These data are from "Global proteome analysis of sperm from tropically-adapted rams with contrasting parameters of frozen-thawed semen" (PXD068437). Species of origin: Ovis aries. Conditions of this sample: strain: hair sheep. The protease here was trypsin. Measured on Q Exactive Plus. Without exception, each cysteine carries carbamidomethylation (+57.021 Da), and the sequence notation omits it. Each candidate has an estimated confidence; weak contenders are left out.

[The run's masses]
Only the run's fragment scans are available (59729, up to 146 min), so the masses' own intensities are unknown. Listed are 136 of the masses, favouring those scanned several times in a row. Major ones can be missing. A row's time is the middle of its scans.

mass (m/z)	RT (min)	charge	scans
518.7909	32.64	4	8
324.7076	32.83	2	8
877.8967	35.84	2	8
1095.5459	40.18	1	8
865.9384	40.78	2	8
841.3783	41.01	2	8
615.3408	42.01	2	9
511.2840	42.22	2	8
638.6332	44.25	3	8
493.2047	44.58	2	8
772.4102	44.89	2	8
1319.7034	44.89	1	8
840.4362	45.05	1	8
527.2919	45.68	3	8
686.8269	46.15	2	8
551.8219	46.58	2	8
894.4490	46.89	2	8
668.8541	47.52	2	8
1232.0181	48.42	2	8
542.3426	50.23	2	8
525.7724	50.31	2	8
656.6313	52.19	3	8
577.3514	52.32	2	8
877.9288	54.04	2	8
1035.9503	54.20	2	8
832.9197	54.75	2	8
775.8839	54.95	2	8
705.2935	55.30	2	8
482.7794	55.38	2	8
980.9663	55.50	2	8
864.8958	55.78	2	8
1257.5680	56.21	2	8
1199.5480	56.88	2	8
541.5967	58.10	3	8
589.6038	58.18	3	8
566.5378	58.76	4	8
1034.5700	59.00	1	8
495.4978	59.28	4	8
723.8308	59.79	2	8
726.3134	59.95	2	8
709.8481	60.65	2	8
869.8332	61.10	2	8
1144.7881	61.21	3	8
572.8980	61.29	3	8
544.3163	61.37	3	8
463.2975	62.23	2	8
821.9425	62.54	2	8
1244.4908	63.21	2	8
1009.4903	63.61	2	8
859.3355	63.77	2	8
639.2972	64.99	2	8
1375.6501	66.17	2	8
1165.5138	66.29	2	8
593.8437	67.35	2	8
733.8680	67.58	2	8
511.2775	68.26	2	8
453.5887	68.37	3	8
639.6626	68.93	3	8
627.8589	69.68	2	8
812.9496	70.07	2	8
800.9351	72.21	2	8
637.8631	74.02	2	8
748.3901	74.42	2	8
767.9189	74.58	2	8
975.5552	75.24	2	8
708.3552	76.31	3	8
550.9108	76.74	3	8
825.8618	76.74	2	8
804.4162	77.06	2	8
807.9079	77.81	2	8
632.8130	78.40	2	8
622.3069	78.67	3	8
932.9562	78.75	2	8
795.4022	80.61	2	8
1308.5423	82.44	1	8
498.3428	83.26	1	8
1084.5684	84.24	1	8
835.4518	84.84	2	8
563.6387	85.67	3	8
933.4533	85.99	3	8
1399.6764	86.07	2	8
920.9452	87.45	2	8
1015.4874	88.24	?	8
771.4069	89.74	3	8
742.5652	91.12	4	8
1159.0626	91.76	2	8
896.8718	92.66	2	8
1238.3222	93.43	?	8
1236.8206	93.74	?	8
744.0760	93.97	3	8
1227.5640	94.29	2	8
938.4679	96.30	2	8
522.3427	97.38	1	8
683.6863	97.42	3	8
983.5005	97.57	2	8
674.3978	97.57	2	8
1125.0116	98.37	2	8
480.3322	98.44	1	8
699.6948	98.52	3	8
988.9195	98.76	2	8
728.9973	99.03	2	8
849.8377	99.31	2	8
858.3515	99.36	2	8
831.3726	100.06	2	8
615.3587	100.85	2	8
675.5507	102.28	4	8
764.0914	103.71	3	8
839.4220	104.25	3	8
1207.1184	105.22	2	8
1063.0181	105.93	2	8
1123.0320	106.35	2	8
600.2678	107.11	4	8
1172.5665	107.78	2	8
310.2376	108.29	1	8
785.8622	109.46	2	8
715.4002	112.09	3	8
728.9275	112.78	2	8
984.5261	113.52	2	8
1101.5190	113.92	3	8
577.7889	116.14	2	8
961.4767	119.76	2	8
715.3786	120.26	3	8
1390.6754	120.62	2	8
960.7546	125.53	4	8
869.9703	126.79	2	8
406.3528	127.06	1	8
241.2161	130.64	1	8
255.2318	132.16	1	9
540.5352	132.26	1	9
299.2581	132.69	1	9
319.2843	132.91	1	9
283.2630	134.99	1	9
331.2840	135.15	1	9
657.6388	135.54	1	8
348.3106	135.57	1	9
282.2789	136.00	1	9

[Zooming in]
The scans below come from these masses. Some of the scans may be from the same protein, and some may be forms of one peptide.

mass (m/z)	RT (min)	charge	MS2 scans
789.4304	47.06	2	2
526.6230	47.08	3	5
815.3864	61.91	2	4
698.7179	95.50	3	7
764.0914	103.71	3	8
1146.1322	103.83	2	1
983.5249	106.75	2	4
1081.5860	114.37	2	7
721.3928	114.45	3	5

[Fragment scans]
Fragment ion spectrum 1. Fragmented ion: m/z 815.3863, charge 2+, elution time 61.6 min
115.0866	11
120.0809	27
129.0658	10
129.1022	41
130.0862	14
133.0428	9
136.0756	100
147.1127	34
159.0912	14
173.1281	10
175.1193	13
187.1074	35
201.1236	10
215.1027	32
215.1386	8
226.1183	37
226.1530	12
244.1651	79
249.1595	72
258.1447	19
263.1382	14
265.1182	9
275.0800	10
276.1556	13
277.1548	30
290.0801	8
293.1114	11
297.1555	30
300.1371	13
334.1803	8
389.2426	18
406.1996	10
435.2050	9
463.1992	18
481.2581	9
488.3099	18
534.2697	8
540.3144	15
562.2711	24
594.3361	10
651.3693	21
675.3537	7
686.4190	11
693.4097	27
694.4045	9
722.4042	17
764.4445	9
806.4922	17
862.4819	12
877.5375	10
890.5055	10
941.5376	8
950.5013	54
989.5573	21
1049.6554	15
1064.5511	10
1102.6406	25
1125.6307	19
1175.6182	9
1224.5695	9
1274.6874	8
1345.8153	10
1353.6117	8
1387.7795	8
Explained peaks: 129.10 is y_1-H2O; 130.09 is y_1-NH3; 133.04 is imm. C(cam); 136.08 is imm. Y; 147.11 is y_1; 249.16 is a_2; 258.14 is y_2-H2O; 276.16 is y_2; 277.15 is b_2; 300.14 is PMA internal; 389.24 is y_3; 406.20 is b_3; 463.20 is PMAY internal; 488.31 is y_4; 562.27 is PMAYV internal; 651.37 is y_5; 675.35 is PMAYVI internal; 722.40 is y_6; 950.50 is y_8; 1064.55 is y_9; 1224.57 is y_10; 1353.61 is y_11
Shortlist:
- LYECNPMAYVIEK	0.99
Protein: Fructose-1,6-bisphosphatase 1 (JEQ12_008860, A0A6P3E7V5)

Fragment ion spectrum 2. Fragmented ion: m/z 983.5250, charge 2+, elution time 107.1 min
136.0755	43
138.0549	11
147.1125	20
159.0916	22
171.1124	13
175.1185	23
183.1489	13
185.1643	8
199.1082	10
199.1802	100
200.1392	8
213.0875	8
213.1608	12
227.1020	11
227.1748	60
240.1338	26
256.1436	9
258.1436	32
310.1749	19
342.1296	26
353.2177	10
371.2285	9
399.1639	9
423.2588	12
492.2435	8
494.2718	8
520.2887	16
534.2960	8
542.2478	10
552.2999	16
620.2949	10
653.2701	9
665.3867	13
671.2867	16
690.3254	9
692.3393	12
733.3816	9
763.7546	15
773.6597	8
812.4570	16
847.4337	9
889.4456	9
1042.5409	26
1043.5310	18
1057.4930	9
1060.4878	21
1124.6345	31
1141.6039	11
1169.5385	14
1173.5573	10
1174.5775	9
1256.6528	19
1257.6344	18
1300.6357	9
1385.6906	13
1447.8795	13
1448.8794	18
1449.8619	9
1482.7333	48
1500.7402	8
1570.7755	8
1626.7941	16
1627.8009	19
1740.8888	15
Explained peaks: 136.08 is imm. Y; 147.11 is y_1; 171.11 is LG internal; 199.11 is PE-CO internal; 199.18 is a_2; 227.10 is PE internal; 227.17 is b_2; 240.13 is LGS-H2O internal; 258.14 is LGS internal; 310.17 is y_2; 342.13 is PED internal; 371.23 is ILGS internal; 423.26 is y_3; 534.30 is y_4-H2O; 542.25 is PEDVT internal; 552.30 is y_4; 665.39 is y_5; 671.29 is PEDVTE internal; 812.46 is y_6; 1042.54 is y_8; 1141.60 is y_9; 1256.65 is y_10; 1385.69 is y_11; 1482.73 is y_12; 1626.79 is y_14; 1627.80 is y_14 13C
Shortlist:
- IILGSPEDVTEFLEIYK	0.99
Protein: Fructose-1,6-bisphosphatase 1 (JEQ12_008860, A0A6P3E7V5)

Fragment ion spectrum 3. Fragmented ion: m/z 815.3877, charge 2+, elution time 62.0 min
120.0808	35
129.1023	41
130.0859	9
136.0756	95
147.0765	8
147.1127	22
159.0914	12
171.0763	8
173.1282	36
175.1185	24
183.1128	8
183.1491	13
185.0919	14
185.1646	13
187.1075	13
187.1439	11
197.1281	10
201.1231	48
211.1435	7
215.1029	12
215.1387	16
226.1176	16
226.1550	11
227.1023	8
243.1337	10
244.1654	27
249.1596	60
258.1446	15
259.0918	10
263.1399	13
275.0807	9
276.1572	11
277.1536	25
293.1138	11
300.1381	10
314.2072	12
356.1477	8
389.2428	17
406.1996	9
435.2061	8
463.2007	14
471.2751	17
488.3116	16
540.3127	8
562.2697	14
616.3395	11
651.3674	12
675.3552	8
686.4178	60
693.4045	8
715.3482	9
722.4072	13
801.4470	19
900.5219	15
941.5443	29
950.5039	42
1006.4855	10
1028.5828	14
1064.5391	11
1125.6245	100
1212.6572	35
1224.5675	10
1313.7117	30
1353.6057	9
Same precursor as scan 1 and at about the same time. The peaks in common include scan 1's y_3, y_4, y_5, y_6, y_8, y_9, y_10 and y_11.
Explained peaks: 129.10 is y_1-H2O; 130.09 is y_1-NH3; 136.08 is imm. Y; 147.11 is y_1; 249.16 is a_2; 258.14 is y_2-H2O; 276.16 is y_2; 277.15 is b_2; 300.14 is PMA internal; 389.24 is y_3; 406.20 is b_3; 463.20 is PMAY internal; 471.28 is y_4-NH3; 488.31 is y_4; 562.27 is PMAYV internal; 651.37 is y_5; 675.36 is PMAYVI internal; 722.41 is y_6; 950.50 is y_8; 1064.54 is y_9; 1224.57 is y_10; 1353.61 is y_11
Shortlist:
- LYECNPMAYVIEK	0.99
Protein: Fructose-1,6-bisphosphatase 1 (JEQ12_008860, A0A6P3E7V5)

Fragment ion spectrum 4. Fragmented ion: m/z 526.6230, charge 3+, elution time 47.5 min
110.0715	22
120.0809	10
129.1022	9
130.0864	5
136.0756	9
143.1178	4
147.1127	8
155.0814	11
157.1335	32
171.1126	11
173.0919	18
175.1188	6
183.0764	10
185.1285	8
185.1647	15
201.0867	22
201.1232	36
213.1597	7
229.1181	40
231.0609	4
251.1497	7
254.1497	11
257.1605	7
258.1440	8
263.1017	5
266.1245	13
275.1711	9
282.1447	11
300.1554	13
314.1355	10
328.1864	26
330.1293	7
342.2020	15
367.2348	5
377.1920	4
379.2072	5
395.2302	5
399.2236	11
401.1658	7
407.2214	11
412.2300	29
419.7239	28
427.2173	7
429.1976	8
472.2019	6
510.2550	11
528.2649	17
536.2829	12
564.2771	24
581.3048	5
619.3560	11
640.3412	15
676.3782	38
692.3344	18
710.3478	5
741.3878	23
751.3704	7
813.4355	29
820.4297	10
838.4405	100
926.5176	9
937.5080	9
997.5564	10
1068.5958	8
Explained peaks: 110.07 is imm. H; 129.10 is y_1-H2O; 130.09 is y_1-NH3; 143.12 is AV-CO internal; 147.11 is y_1; 171.11 is AV internal; 173.09 is a_2; 183.08 is b_2-H2O; 185.16 is VL-CO internal; 201.09 is b_2; 201.12 is LD-CO internal; 213.16 is VL internal; 229.12 is LD internal; 251.15 is IH internal; 257.16 is y_2-H2O; 258.14 is y_2-NH3; 266.12 is HQ internal; 275.17 is y_2; 282.14 is b_3-H2O; 300.16 is b_3; 314.14 is PTD internal; 328.19 is VLD internal; 342.20 is LDI internal; 379.21 is IHQ internal; 395.23 is b_4-H2O; 399.22 is AVLD internal; 412.23 is y_3; 419.72 is y_7^2+; 427.22 is PTDI internal; 510.26 is b_5-H2O; 528.26 is b_5; 564.28 is PTDIH internal; 640.34 is y_5; 692.33 is PTDIHQ internal; 741.39 is y_6; 820.43 is y_7-H2O; 838.44 is y_7; 937.51 is y_8
Shortlist:
- EAVLDIVPTDIHQK	0.99
Protein: Fructose-1,6-bisphosphatase 1 (JEQ12_008860, A0A6P3E7V5)

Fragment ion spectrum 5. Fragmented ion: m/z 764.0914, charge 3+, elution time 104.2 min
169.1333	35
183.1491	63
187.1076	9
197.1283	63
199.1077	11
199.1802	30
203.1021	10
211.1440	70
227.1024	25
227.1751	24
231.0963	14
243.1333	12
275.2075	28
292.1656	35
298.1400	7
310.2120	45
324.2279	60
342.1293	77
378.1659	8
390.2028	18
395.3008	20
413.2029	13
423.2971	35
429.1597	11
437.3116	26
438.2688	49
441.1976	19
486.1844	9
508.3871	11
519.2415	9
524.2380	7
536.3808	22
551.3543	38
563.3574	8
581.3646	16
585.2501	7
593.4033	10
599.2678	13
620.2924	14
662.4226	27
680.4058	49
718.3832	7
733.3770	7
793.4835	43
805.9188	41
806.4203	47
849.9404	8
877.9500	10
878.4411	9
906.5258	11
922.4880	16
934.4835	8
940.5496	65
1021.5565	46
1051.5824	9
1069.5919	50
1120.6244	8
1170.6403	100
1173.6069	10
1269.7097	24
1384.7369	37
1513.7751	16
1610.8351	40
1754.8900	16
Explained peaks: 169.13 is a_2; 183.15 is PI-CO internal; 197.13 is b_2; 199.11 is PE-CO internal; 199.18 is II-CO internal; 203.10 is TE-CO internal; 211.14 is PI internal; 227.10 is PE internal; 227.18 is II internal; 231.10 is TE internal; 243.13 is LE internal; 275.21 is y_2; 292.17 is YK internal; 310.21 is b_3; 324.23 is PII internal; 342.13 is PED internal; 378.17 is TEF internal; 390.20 is EFL internal; 395.30 is a_4; 423.30 is b_4; 429.16 is SPED internal; 437.31 is PIIL internal; 438.27 is y_3; 441.20 is PEDV internal; 508.39 is a_5; 519.24 is EFLE internal; 536.38 is b_5; 551.35 is y_4; 581.36 is PIILGS internal; 593.40 is b_6; 662.42 is b_7-H2O; 793.48 is y_6; 805.92 is y_13^2+; 806.42 is y_13^2+ 13C; 877.95 is y_15^2+; 906.53 is b_9; 934.48 is y_16^2+; 940.55 is y_7; 1021.56 is b_10; 1051.58 is y_8-H2O; 1069.59 is y_8; 1120.62 is b_11; 1170.64 is y_9; 1269.71 is y_10; 1384.74 is y_11; 1513.78 is y_12; 1610.84 is y_13; 1754.89 is y_15
Shortlist:
- VPIILGSPEDVTEFLEIYKK	0.98
Protein: Fructose-1,6-bisphosphatase 1 (JEQ12_008860, A0A6P3E7V5)

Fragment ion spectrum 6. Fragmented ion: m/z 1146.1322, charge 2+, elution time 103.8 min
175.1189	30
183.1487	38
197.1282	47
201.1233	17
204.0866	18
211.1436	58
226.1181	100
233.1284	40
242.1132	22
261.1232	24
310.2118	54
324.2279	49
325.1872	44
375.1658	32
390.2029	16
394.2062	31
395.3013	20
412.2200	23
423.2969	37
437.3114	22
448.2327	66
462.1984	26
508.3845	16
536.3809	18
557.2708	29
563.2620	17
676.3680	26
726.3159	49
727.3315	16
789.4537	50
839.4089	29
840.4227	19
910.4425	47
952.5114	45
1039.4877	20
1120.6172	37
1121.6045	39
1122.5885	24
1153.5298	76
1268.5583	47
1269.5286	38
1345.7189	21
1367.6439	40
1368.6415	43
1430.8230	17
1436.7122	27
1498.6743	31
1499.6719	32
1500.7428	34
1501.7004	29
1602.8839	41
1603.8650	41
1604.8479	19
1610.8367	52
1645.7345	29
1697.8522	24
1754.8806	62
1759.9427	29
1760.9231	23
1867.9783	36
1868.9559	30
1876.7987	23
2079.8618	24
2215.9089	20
Explained peaks: 197.13 is b_2; 310.21 is b_3; 395.30 is a_4; 423.30 is b_4; 508.38 is a_5; 536.38 is b_5; 840.42 is y_14-H2O^2+; 1120.62 is b_11; 1610.84 is b_15; 1697.85 is y_14; 1754.88 is y_15; 1867.98 is y_16
Shortlist:
- VPIILGSPEDVTEFLEIYKK with an M+1 precursor	0.85
Protein: Fructose-1,6-bisphosphatase 1 (JEQ12_008860, A0A6P3E7V5)

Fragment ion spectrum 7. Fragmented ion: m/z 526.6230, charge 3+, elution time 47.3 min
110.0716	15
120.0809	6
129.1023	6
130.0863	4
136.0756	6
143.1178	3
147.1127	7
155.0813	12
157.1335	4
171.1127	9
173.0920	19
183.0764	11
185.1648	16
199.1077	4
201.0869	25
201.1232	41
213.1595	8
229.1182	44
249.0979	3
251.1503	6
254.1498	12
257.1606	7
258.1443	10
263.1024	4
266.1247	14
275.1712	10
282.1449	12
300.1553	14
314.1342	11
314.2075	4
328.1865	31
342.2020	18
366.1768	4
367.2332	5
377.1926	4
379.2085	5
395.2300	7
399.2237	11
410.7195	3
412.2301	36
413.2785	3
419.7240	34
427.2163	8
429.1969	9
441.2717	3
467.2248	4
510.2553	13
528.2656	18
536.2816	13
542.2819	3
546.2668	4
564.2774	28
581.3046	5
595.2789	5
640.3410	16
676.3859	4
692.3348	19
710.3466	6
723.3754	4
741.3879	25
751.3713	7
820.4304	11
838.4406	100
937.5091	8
The same precursor as scan 4 and at about the same time. Shared peaks include that scan's y_1, y_2, y_3, y_5, y_6, y_7, y_7^2+ and y_8.
Explained peaks: 110.07 is imm. H; 129.10 is y_1-H2O; 130.09 is y_1-NH3; 143.12 is AV-CO internal; 147.11 is y_1; 171.11 is AV internal; 173.09 is a_2; 183.08 is b_2-H2O; 185.16 is VL-CO internal; 199.11 is PT internal; 201.09 is b_2; 201.12 is LD-CO internal; 213.16 is VL internal; 229.12 is LD internal; 251.15 is IH internal; 257.16 is y_2-H2O; 258.14 is y_2-NH3; 266.12 is HQ internal; 275.17 is y_2; 282.14 is b_3-H2O; 300.16 is b_3; 314.13 is PTD internal; 328.19 is VLD internal; 342.20 is LDI internal; 366.18 is DIH internal; 379.21 is IHQ internal; 395.23 is b_4-H2O; 399.22 is AVLD internal; 410.72 is y_7-H2O^2+; 412.23 is y_3; 419.72 is y_7^2+; 427.22 is PTDI internal; 441.27 is VLDI internal; 467.22 is TDIH internal; 510.26 is b_5-H2O; 528.27 is b_5; 564.28 is PTDIH internal; 640.34 is y_5; 692.33 is PTDIHQ internal; 723.38 is y_6-H2O; 741.39 is y_6; 820.43 is y_7-H2O; 838.44 is y_7; 937.51 is y_8
Shortlist:
- EAVLDIVPTDIHQK	0.99
Protein: Fructose-1,6-bisphosphatase 1 (JEQ12_008860, A0A6P3E7V5)

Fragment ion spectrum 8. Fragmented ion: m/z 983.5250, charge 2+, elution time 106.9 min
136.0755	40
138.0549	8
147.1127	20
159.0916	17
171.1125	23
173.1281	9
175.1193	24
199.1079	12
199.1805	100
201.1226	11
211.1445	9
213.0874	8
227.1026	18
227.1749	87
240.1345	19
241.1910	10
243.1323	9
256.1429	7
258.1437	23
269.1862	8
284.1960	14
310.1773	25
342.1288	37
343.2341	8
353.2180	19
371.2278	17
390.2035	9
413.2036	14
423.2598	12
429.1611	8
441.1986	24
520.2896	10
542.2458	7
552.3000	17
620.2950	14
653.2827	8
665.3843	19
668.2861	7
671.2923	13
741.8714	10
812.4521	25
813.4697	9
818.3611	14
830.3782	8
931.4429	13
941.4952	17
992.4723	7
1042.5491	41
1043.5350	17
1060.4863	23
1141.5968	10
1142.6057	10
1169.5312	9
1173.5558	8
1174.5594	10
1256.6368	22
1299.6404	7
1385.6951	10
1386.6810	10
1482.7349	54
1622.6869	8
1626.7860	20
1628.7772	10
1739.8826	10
Same precursor as scan 2 and at about the same time. The peaks in common include that scan's y_4, y_5, y_6, y_8, y_10, y_11, y_12 and y_14.
Explained peaks: 136.08 is imm. Y; 147.11 is y_1; 171.11 is LG internal; 173.13 is VT-CO internal; 199.11 is PE-CO internal; 199.18 is a_2; 201.12 is VT internal; 227.10 is PE internal; 227.17 is b_2; 240.13 is LGS-H2O internal; 243.13 is LE internal; 258.14 is LGS internal; 284.20 is ILG internal; 310.18 is y_2; 342.13 is PED internal; 371.23 is ILGS internal; 390.20 is EFL internal; 423.26 is y_3; 429.16 is SPED internal; 441.20 is PEDV internal; 542.25 is PEDVT internal; 552.30 is y_4; 665.38 is y_5; 741.87 is y_12^2+; 812.45 is y_6; 941.50 is y_7; 1042.55 is y_8; 1256.64 is y_10; 1385.70 is y_11; 1482.73 is y_12; 1626.79 is y_14; 1739.88 is y_15
Shortlist:
- IILGSPEDVTEFLEIYK	0.99
Protein: Fructose-1,6-bisphosphatase 1 (JEQ12_008860, A0A6P3E7V5)

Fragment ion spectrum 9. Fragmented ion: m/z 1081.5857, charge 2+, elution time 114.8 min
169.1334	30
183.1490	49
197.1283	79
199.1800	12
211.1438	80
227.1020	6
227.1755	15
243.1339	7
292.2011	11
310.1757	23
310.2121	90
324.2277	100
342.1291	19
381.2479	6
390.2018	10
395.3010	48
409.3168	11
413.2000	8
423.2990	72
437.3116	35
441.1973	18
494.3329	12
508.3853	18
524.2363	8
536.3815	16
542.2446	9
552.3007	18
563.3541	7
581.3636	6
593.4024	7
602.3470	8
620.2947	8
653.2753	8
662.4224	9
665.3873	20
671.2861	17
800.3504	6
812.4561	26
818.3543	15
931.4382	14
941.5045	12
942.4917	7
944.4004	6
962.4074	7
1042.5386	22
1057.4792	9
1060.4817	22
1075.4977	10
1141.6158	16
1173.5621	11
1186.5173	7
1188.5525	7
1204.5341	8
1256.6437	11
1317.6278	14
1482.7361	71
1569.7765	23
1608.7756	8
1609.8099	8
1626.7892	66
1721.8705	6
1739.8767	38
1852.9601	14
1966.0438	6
Compared with scan 5, the neutral mass is about 128.10 Da lighter. Shared peaks include that scan's b_2, b_3, b_4, b_5 and b_6. Shifted by that mass: that scan's y_3 to 310.18 (y_2 here), y_6 to 665.39 (y_5 here), y_7 to 812.46 (y_6 here), y_8 to 941.50 (y_7 here), y_9 to 1042.54 (y_8 here).
Explained peaks: 169.13 is a_2; 183.15 is PI-CO internal; 197.13 is b_2; 199.18 is II-CO internal; 211.14 is PI internal; 227.10 is PE internal; 227.18 is II internal; 243.13 is LE internal; 292.20 is b_3-H2O; 310.18 is y_2; 310.21 is b_3; 324.23 is PII internal; 342.13 is PED internal; 390.20 is EFL internal; 395.30 is a_4; 423.30 is b_4; 437.31 is PIIL internal; 441.20 is PEDV internal; 494.33 is PIILG internal; 508.39 is a_5; 536.38 is b_5; 542.24 is PEDVT internal; 552.30 is y_4; 581.36 is PIILGS internal; 593.40 is b_6; 662.42 is b_7-H2O; 665.39 is y_5; 671.29 is PEDVTE internal; 812.46 is y_6; 941.50 is y_7; 1042.54 is y_8; 1141.62 is y_9; 1256.64 is y_10; 1482.74 is y_12; 1569.78 is y_13; 1608.78 is y_14-H2O; 1626.79 is y_14; 1966.04 is y_17
Shortlist:
- VPIILGSPEDVTEFLEIYK	0.99
Protein: Fructose-1,6-bisphosphatase 1 (JEQ12_008860, A0A6P3E7V5)

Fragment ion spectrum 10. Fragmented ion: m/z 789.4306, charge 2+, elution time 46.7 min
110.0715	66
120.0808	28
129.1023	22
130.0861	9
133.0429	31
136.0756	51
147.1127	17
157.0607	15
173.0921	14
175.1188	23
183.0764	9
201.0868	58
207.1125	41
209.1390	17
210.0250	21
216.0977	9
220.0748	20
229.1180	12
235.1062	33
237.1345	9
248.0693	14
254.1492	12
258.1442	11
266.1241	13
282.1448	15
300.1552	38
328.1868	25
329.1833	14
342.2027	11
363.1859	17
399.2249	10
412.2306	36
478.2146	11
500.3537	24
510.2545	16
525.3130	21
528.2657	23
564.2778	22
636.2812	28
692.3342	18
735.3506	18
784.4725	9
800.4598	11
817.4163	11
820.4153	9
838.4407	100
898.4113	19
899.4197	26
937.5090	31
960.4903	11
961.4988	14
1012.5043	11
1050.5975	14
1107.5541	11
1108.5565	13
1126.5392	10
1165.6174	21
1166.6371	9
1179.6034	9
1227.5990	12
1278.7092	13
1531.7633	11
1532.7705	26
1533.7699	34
The same neutral mass as scan 4, at another charge. Shared peaks include that scan's b_2, b_3, b_5, y_1, y_3, y_7 and y_8.
Explained peaks: 110.07 is imm. H; 129.10 is y_1-H2O; 130.09 is y_1-NH3; 147.11 is y_1; 173.09 is a_2; 183.08 is b_2-H2O; 201.09 is b_2; 258.14 is y_2-NH3; 282.14 is b_3-H2O; 300.16 is b_3; 328.19 is VLD internal; 342.20 is LDI internal; 399.22 is AVLD internal; 412.23 is y_3; 510.25 is b_5-H2O; 525.31 is y_4; 528.27 is b_5; 564.28 is PTDIH internal; 692.33 is PTDIHQ internal; 838.44 is y_7; 937.51 is y_8; 1050.60 is y_9; 1165.62 is y_10; 1166.64 is b_11; 1278.71 is y_11
Shortlist:
- EAVLDIVPTDIHQK	0.99
Protein: Fructose-1,6-bisphosphatase 1 (JEQ12_008860, A0A6P3E7V5)

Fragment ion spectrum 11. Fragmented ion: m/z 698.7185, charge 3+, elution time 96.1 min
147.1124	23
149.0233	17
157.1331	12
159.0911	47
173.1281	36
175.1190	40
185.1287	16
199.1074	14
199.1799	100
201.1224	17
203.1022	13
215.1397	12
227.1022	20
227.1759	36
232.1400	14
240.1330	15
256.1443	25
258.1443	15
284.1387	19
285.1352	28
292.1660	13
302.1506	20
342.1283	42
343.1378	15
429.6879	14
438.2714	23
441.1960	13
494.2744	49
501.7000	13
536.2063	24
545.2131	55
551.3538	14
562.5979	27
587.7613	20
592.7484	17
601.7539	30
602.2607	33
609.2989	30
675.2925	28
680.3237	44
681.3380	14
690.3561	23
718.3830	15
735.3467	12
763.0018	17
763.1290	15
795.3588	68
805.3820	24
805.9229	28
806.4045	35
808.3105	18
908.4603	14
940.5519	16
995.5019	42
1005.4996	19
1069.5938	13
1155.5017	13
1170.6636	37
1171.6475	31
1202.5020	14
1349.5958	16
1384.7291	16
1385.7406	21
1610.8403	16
Compared with scan 2, this peptide measures about 128.10 Da heavier. The peaks in common include scan 2's b_2 and y_1. Shifted by that mass: scan 2's y_2 to 438.27 (y_3 here), y_3 to 551.35 (y_4 here), y_6 to 940.55 (y_7 here), y_8 to 1170.66 (y_9 here), y_10 to 1384.73 (y_11 here).
Explained peaks: 147.11 is y_1; 199.18 is a_2; 227.18 is b_2; 240.13 is LGS-H2O internal; 258.14 is LGS internal; 342.13 is PED internal; 438.27 is y_3; 441.20 is PEDV internal; 551.35 is y_4; 805.92 is y_13^2+; 940.55 is y_7; 1069.59 is y_8; 1170.66 is y_9; 1384.73 is y_11; 1385.74 is y_11 13C; 1610.84 is y_13
Shortlist:
- IILGSPEDVTEFLEIYKK	0.99
Protein: Fructose-1,6-bisphosphatase 1 (JEQ12_008860, A0A6P3E7V5)

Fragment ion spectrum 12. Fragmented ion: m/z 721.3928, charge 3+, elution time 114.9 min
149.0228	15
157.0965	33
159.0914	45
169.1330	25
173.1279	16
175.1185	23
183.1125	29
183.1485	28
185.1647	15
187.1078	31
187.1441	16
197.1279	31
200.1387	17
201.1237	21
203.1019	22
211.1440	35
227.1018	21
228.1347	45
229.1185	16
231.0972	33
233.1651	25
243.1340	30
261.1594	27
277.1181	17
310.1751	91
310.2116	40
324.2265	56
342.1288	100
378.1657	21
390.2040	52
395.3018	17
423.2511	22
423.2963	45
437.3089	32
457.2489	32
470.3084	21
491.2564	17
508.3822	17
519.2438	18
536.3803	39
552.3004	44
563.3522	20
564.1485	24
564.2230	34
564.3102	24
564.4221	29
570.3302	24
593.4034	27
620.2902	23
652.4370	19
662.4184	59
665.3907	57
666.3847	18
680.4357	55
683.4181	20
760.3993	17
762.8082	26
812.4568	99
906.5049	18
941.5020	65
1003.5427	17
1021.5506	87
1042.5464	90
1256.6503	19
The same neutral mass as scan 9, in a different charge state and at about the same time. Shared peaks include that scan's b_6, y_2, y_4, y_5, y_6, y_7, y_8 and y_10.
Explained peaks: 169.13 is a_2; 173.13 is VT-CO internal; 183.11 is VT-H2O internal; 183.15 is PI-CO internal; 197.13 is b_2; 201.12 is VT internal; 203.10 is TE-CO internal; 211.14 is PI internal; 227.10 is PE internal; 231.10 is TE internal; 233.17 is FL-CO internal; 243.13 is LE internal; 261.16 is FL internal; 277.12 is EF internal; 310.18 is y_2; 310.21 is b_3; 324.23 is PII internal; 342.13 is PED internal; 378.17 is TEF internal; 390.20 is EFL internal; 395.30 is a_4; 423.30 is b_4; 437.31 is PIIL internal; 508.38 is a_5; 519.24 is EFLE internal; 536.38 is b_5; 552.30 is y_4; 593.40 is b_6; 652.44 is a_7; 662.42 is b_7-H2O; 665.39 is y_5; 680.44 is b_7; 812.46 is y_6; 941.50 is y_7; 1003.54 is b_10-H2O; 1021.55 is b_10; 1042.55 is y_8; 1256.65 is y_10
Shortlist:
- VPIILGSPEDVTEFLEIYK	0.98
Protein: Fructose-1,6-bisphosphatase 1 (JEQ12_008860, A0A6P3E7V5)

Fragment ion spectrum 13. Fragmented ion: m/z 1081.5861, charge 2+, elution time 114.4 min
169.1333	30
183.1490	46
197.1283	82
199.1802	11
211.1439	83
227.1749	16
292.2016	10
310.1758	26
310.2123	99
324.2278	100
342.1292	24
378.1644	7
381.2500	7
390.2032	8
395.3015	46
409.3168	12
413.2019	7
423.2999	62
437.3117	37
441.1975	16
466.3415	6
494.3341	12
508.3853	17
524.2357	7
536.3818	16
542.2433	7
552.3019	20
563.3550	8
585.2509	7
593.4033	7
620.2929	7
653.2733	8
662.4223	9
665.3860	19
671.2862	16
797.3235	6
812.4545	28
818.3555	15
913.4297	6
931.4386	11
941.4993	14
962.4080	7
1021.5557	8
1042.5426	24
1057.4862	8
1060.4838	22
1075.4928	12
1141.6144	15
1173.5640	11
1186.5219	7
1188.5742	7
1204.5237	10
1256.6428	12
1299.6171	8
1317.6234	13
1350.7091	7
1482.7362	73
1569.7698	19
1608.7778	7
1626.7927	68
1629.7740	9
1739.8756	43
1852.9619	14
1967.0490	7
The same precursor as scan 9 and at about the same time. The peaks in common include that scan's y_6, y_7, y_8, y_9, y_10, y_12, y_13 and y_14.
Explained peaks: 169.13 is a_2; 183.15 is PI-CO internal; 197.13 is b_2; 199.18 is II-CO internal; 211.14 is PI internal; 227.17 is II internal; 292.20 is b_3-H2O; 310.18 is y_2; 310.21 is b_3; 324.23 is PII internal; 342.13 is PED internal; 378.16 is TEF internal; 390.20 is EFL internal; 395.30 is a_4; 423.30 is b_4; 437.31 is PIIL internal; 441.20 is PEDV internal; 494.33 is PIILG internal; 508.39 is a_5; 536.38 is b_5; 542.24 is PEDVT internal; 552.30 is y_4; 593.40 is b_6; 662.42 is b_7-H2O; 665.39 is y_5; 671.29 is PEDVTE internal; 812.45 is y_6; 941.50 is y_7; 1021.56 is b_10; 1042.54 is y_8; 1141.61 is y_9; 1256.64 is y_10; 1350.71 is b_13; 1482.74 is y_12; 1569.77 is y_13; 1608.78 is y_14-H2O; 1626.79 is y_14
Shortlist:
- VPIILGSPEDVTEFLEIYK	0.99
Protein: Fructose-1,6-bisphosphatase 1 (JEQ12_008860, A0A6P3E7V5)

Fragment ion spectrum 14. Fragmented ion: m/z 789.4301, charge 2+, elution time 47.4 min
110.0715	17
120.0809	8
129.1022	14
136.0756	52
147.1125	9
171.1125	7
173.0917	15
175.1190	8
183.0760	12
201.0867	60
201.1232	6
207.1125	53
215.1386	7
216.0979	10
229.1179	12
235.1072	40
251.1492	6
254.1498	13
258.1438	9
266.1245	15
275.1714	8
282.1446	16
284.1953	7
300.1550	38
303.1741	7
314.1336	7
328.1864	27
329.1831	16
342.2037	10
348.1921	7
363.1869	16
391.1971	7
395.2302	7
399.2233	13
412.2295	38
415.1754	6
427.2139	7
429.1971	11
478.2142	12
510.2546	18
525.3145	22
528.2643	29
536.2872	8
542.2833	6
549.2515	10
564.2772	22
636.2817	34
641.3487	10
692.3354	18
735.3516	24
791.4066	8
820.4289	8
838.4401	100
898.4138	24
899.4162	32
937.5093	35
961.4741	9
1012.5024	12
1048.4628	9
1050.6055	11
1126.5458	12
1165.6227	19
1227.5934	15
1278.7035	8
The same precursor as scan 10. The peaks in common include scan 10's b_5, y_1, y_3, y_4, y_7, y_8, y_10 and y_11.
Explained peaks: 110.07 is imm. H; 129.10 is y_1-H2O; 147.11 is y_1; 171.11 is AV internal; 173.09 is a_2; 183.08 is b_2-H2O; 201.09 is b_2; 201.12 is LD-CO internal; 229.12 is LD internal; 251.15 is IH internal; 258.14 is y_2-NH3; 266.12 is HQ internal; 275.17 is y_2; 282.14 is b_3-H2O; 284.20 is AVL internal; 300.16 is b_3; 314.13 is PTD internal; 328.19 is VLD internal; 342.20 is LDI internal; 395.23 is b_4-H2O; 399.22 is AVLD internal; 412.23 is y_3; 510.25 is b_5-H2O; 525.31 is y_4; 528.26 is b_5; 564.28 is PTDIH internal; 641.35 is b_6; 692.34 is PTDIHQ internal; 820.43 is y_7-H2O; 838.44 is y_7; 937.51 is y_8; 1165.62 is y_10; 1278.70 is y_11
Shortlist:
- EAVLDIVPTDIHQK	0.99
Protein: Fructose-1,6-bisphosphatase 1 (JEQ12_008860, A0A6P3E7V5)

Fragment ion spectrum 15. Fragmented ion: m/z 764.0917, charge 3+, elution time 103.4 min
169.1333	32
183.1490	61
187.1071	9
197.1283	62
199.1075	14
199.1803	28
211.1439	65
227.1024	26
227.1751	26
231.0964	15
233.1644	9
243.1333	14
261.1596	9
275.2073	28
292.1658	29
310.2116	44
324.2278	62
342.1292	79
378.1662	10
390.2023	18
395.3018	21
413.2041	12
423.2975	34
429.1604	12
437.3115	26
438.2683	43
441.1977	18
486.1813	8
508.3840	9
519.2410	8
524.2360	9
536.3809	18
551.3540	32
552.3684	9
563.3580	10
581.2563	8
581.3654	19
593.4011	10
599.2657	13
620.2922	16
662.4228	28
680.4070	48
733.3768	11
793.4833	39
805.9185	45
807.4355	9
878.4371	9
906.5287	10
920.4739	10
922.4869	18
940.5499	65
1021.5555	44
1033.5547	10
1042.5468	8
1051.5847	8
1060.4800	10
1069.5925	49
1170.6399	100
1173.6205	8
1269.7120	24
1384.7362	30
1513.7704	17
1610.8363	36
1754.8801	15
Same precursor as scan 5. Recurring here: scan 5's y_7, y_8, y_9, y_10, y_11, y_12, y_13^2+ and y_15.
Explained peaks: 169.13 is a_2; 183.15 is PI-CO internal; 197.13 is b_2; 199.11 is PE-CO internal; 199.18 is II-CO internal; 211.14 is PI internal; 227.10 is PE internal; 227.18 is II internal; 231.10 is TE internal; 233.16 is FL-CO internal; 243.13 is LE internal; 261.16 is FL internal; 275.21 is y_2; 292.17 is YK internal; 310.21 is b_3; 324.23 is PII internal; 342.13 is PED internal; 378.17 is TEF internal; 390.20 is EFL internal; 395.30 is a_4; 423.30 is b_4; 429.16 is SPED internal; 437.31 is PIIL internal; 438.27 is y_3; 441.20 is PEDV internal; 508.38 is a_5; 519.24 is EFLE internal; 536.38 is b_5; 551.35 is y_4; 581.37 is PIILGS internal; 593.40 is b_6; 662.42 is b_7-H2O; 793.48 is y_6; 805.92 is y_13^2+; 906.53 is b_9; 940.55 is y_7; 1021.56 is b_10; 1051.58 is y_8-H2O; 1069.59 is y_8; 1170.64 is y_9; 1269.71 is y_10; 1384.74 is y_11; 1513.77 is y_12; 1754.88 is y_15
Shortlist:
- VPIILGSPEDVTEFLEIYKK	0.99
Protein: Fructose-1,6-bisphosphatase 1 (JEQ12_008860, A0A6P3E7V5)

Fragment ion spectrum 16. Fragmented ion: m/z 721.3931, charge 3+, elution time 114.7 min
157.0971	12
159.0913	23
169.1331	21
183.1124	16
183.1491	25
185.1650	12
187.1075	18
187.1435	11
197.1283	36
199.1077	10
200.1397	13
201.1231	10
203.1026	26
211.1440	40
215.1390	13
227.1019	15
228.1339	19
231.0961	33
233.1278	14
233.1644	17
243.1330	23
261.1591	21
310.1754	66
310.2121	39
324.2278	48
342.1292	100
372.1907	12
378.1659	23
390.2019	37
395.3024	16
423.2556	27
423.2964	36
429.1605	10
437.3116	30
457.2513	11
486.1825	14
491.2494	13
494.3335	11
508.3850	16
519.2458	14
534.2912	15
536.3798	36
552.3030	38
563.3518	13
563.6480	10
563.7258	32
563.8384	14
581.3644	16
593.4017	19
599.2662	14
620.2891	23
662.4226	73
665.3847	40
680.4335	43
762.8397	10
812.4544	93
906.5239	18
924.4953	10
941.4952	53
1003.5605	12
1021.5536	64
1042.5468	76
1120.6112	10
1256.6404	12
The same neutral mass as scan 13, at another charge and at about the same time. Shared peaks include scan 13's b_10, y_2, y_4, y_5, y_6, y_7, y_8 and y_10.
Explained peaks: 169.13 is a_2; 183.11 is VT-H2O internal; 183.15 is PI-CO internal; 197.13 is b_2; 199.11 is PE-CO internal; 201.12 is VT internal; 203.10 is TE-CO internal; 211.14 is PI internal; 215.14 is LE-CO internal; 227.10 is PE internal; 231.10 is TE internal; 233.16 is FL-CO internal; 243.13 is LE internal; 261.16 is FL internal; 310.18 is y_2; 310.21 is b_3; 324.23 is PII internal; 342.13 is PED internal; 372.19 is EFL-H2O internal; 378.17 is TEF internal; 390.20 is EFL internal; 395.30 is a_4; 423.26 is y_3; 423.30 is b_4; 429.16 is SPED internal; 437.31 is PIIL internal; 491.25 is TEFL internal; 494.33 is PIILG internal; 508.39 is a_5; 519.25 is EFLE internal; 534.29 is y_4-H2O; 536.38 is b_5; 552.30 is y_4; 581.36 is PIILGS internal; 593.40 is b_6; 662.42 is b_7-H2O; 665.38 is y_5; 680.43 is b_7; 812.45 is y_6; 906.52 is b_9; 941.50 is y_7; 1021.55 is b_10; 1042.55 is y_8; 1256.64 is y_10
Shortlist:
- VPIILGSPEDVTEFLEIYK	0.95
Protein: Fructose-1,6-bisphosphatase 1 (JEQ12_008860, A0A6P3E7V5)

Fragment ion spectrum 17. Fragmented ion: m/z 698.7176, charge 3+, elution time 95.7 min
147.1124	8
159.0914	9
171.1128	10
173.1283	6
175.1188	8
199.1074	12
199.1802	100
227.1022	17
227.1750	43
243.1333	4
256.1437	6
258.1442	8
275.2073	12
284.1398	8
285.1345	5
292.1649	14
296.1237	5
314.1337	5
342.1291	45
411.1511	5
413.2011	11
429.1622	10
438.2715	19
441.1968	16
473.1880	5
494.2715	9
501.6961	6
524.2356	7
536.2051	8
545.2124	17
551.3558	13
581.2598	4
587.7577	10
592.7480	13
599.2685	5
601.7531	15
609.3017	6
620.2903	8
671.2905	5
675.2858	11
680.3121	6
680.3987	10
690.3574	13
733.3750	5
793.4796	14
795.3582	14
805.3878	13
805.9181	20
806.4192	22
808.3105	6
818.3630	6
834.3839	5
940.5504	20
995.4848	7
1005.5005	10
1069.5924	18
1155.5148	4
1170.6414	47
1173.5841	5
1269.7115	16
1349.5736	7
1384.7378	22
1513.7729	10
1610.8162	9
Same precursor as scan 11 and at about the same time. Shared peaks include that scan's y_3, y_4, y_7, y_8, y_9, y_11, y_13 and y_13^2+.
Explained peaks: 147.11 is y_1; 171.11 is LG internal; 199.11 is PE-CO internal; 199.18 is a_2; 227.10 is PE internal; 227.18 is b_2; 243.13 is LE internal; 258.14 is LGS internal; 275.21 is y_2; 292.16 is YK internal; 296.12 is SPE-H2O internal; 314.13 is SPE internal; 342.13 is PED internal; 429.16 is SPED internal; 438.27 is y_3; 441.20 is PEDV internal; 551.36 is y_4; 671.29 is PEDVTE internal; 680.40 is y_5; 793.48 is y_6; 805.92 is y_13^2+; 806.42 is y_13^2+ 13C; 940.55 is y_7; 1069.59 is y_8; 1170.64 is y_9; 1269.71 is y_10; 1384.74 is y_11; 1513.77 is y_12; 1610.82 is y_13
Shortlist:
- IILGSPEDVTEFLEIYKK	0.99
Protein: Fructose-1,6-bisphosphatase 1 (JEQ12_008860, A0A6P3E7V5)

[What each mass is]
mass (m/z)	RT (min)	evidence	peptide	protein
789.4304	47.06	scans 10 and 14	EAVLDIVPTDIHQK	Fructose-1,6-bisphosphatase 1 (A0A6P3E7V5)
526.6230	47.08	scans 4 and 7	EAVLDIVPTDIHQK	Fructose-1,6-bisphosphatase 1 (A0A6P3E7V5)
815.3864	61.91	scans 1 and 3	LYECNPMAYVIEK	Fructose-1,6-bisphosphatase 1 (A0A6P3E7V5)
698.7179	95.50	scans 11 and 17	IILGSPEDVTEFLEIYKK	Fructose-1,6-bisphosphatase 1 (A0A6P3E7V5)
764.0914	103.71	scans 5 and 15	VPIILGSPEDVTEFLEIYKK	Fructose-1,6-bisphosphatase 1 (A0A6P3E7V5)
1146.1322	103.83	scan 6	VPIILGSPEDVTEFLEIYKK with an M+1 precursor	Fructose-1,6-bisphosphatase 1 (A0A6P3E7V5)
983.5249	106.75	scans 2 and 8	IILGSPEDVTEFLEIYK	Fructose-1,6-bisphosphatase 1 (A0A6P3E7V5)
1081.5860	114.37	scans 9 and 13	VPIILGSPEDVTEFLEIYK	Fructose-1,6-bisphosphatase 1 (A0A6P3E7V5)
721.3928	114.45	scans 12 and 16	VPIILGSPEDVTEFLEIYK	Fructose-1,6-bisphosphatase 1 (A0A6P3E7V5)

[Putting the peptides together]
- Scans 1, 2, 3, 4, 5, 6, 7, 8, 9, 10, 11, 12, 13, 14, 15, 16 and 17: 6 peptides of Fructose-1,6-bisphosphatase 1 (JEQ12_008860, A0A6P3E7V5). These scans cover residues 279-291 and 301-334 of its 338 residues.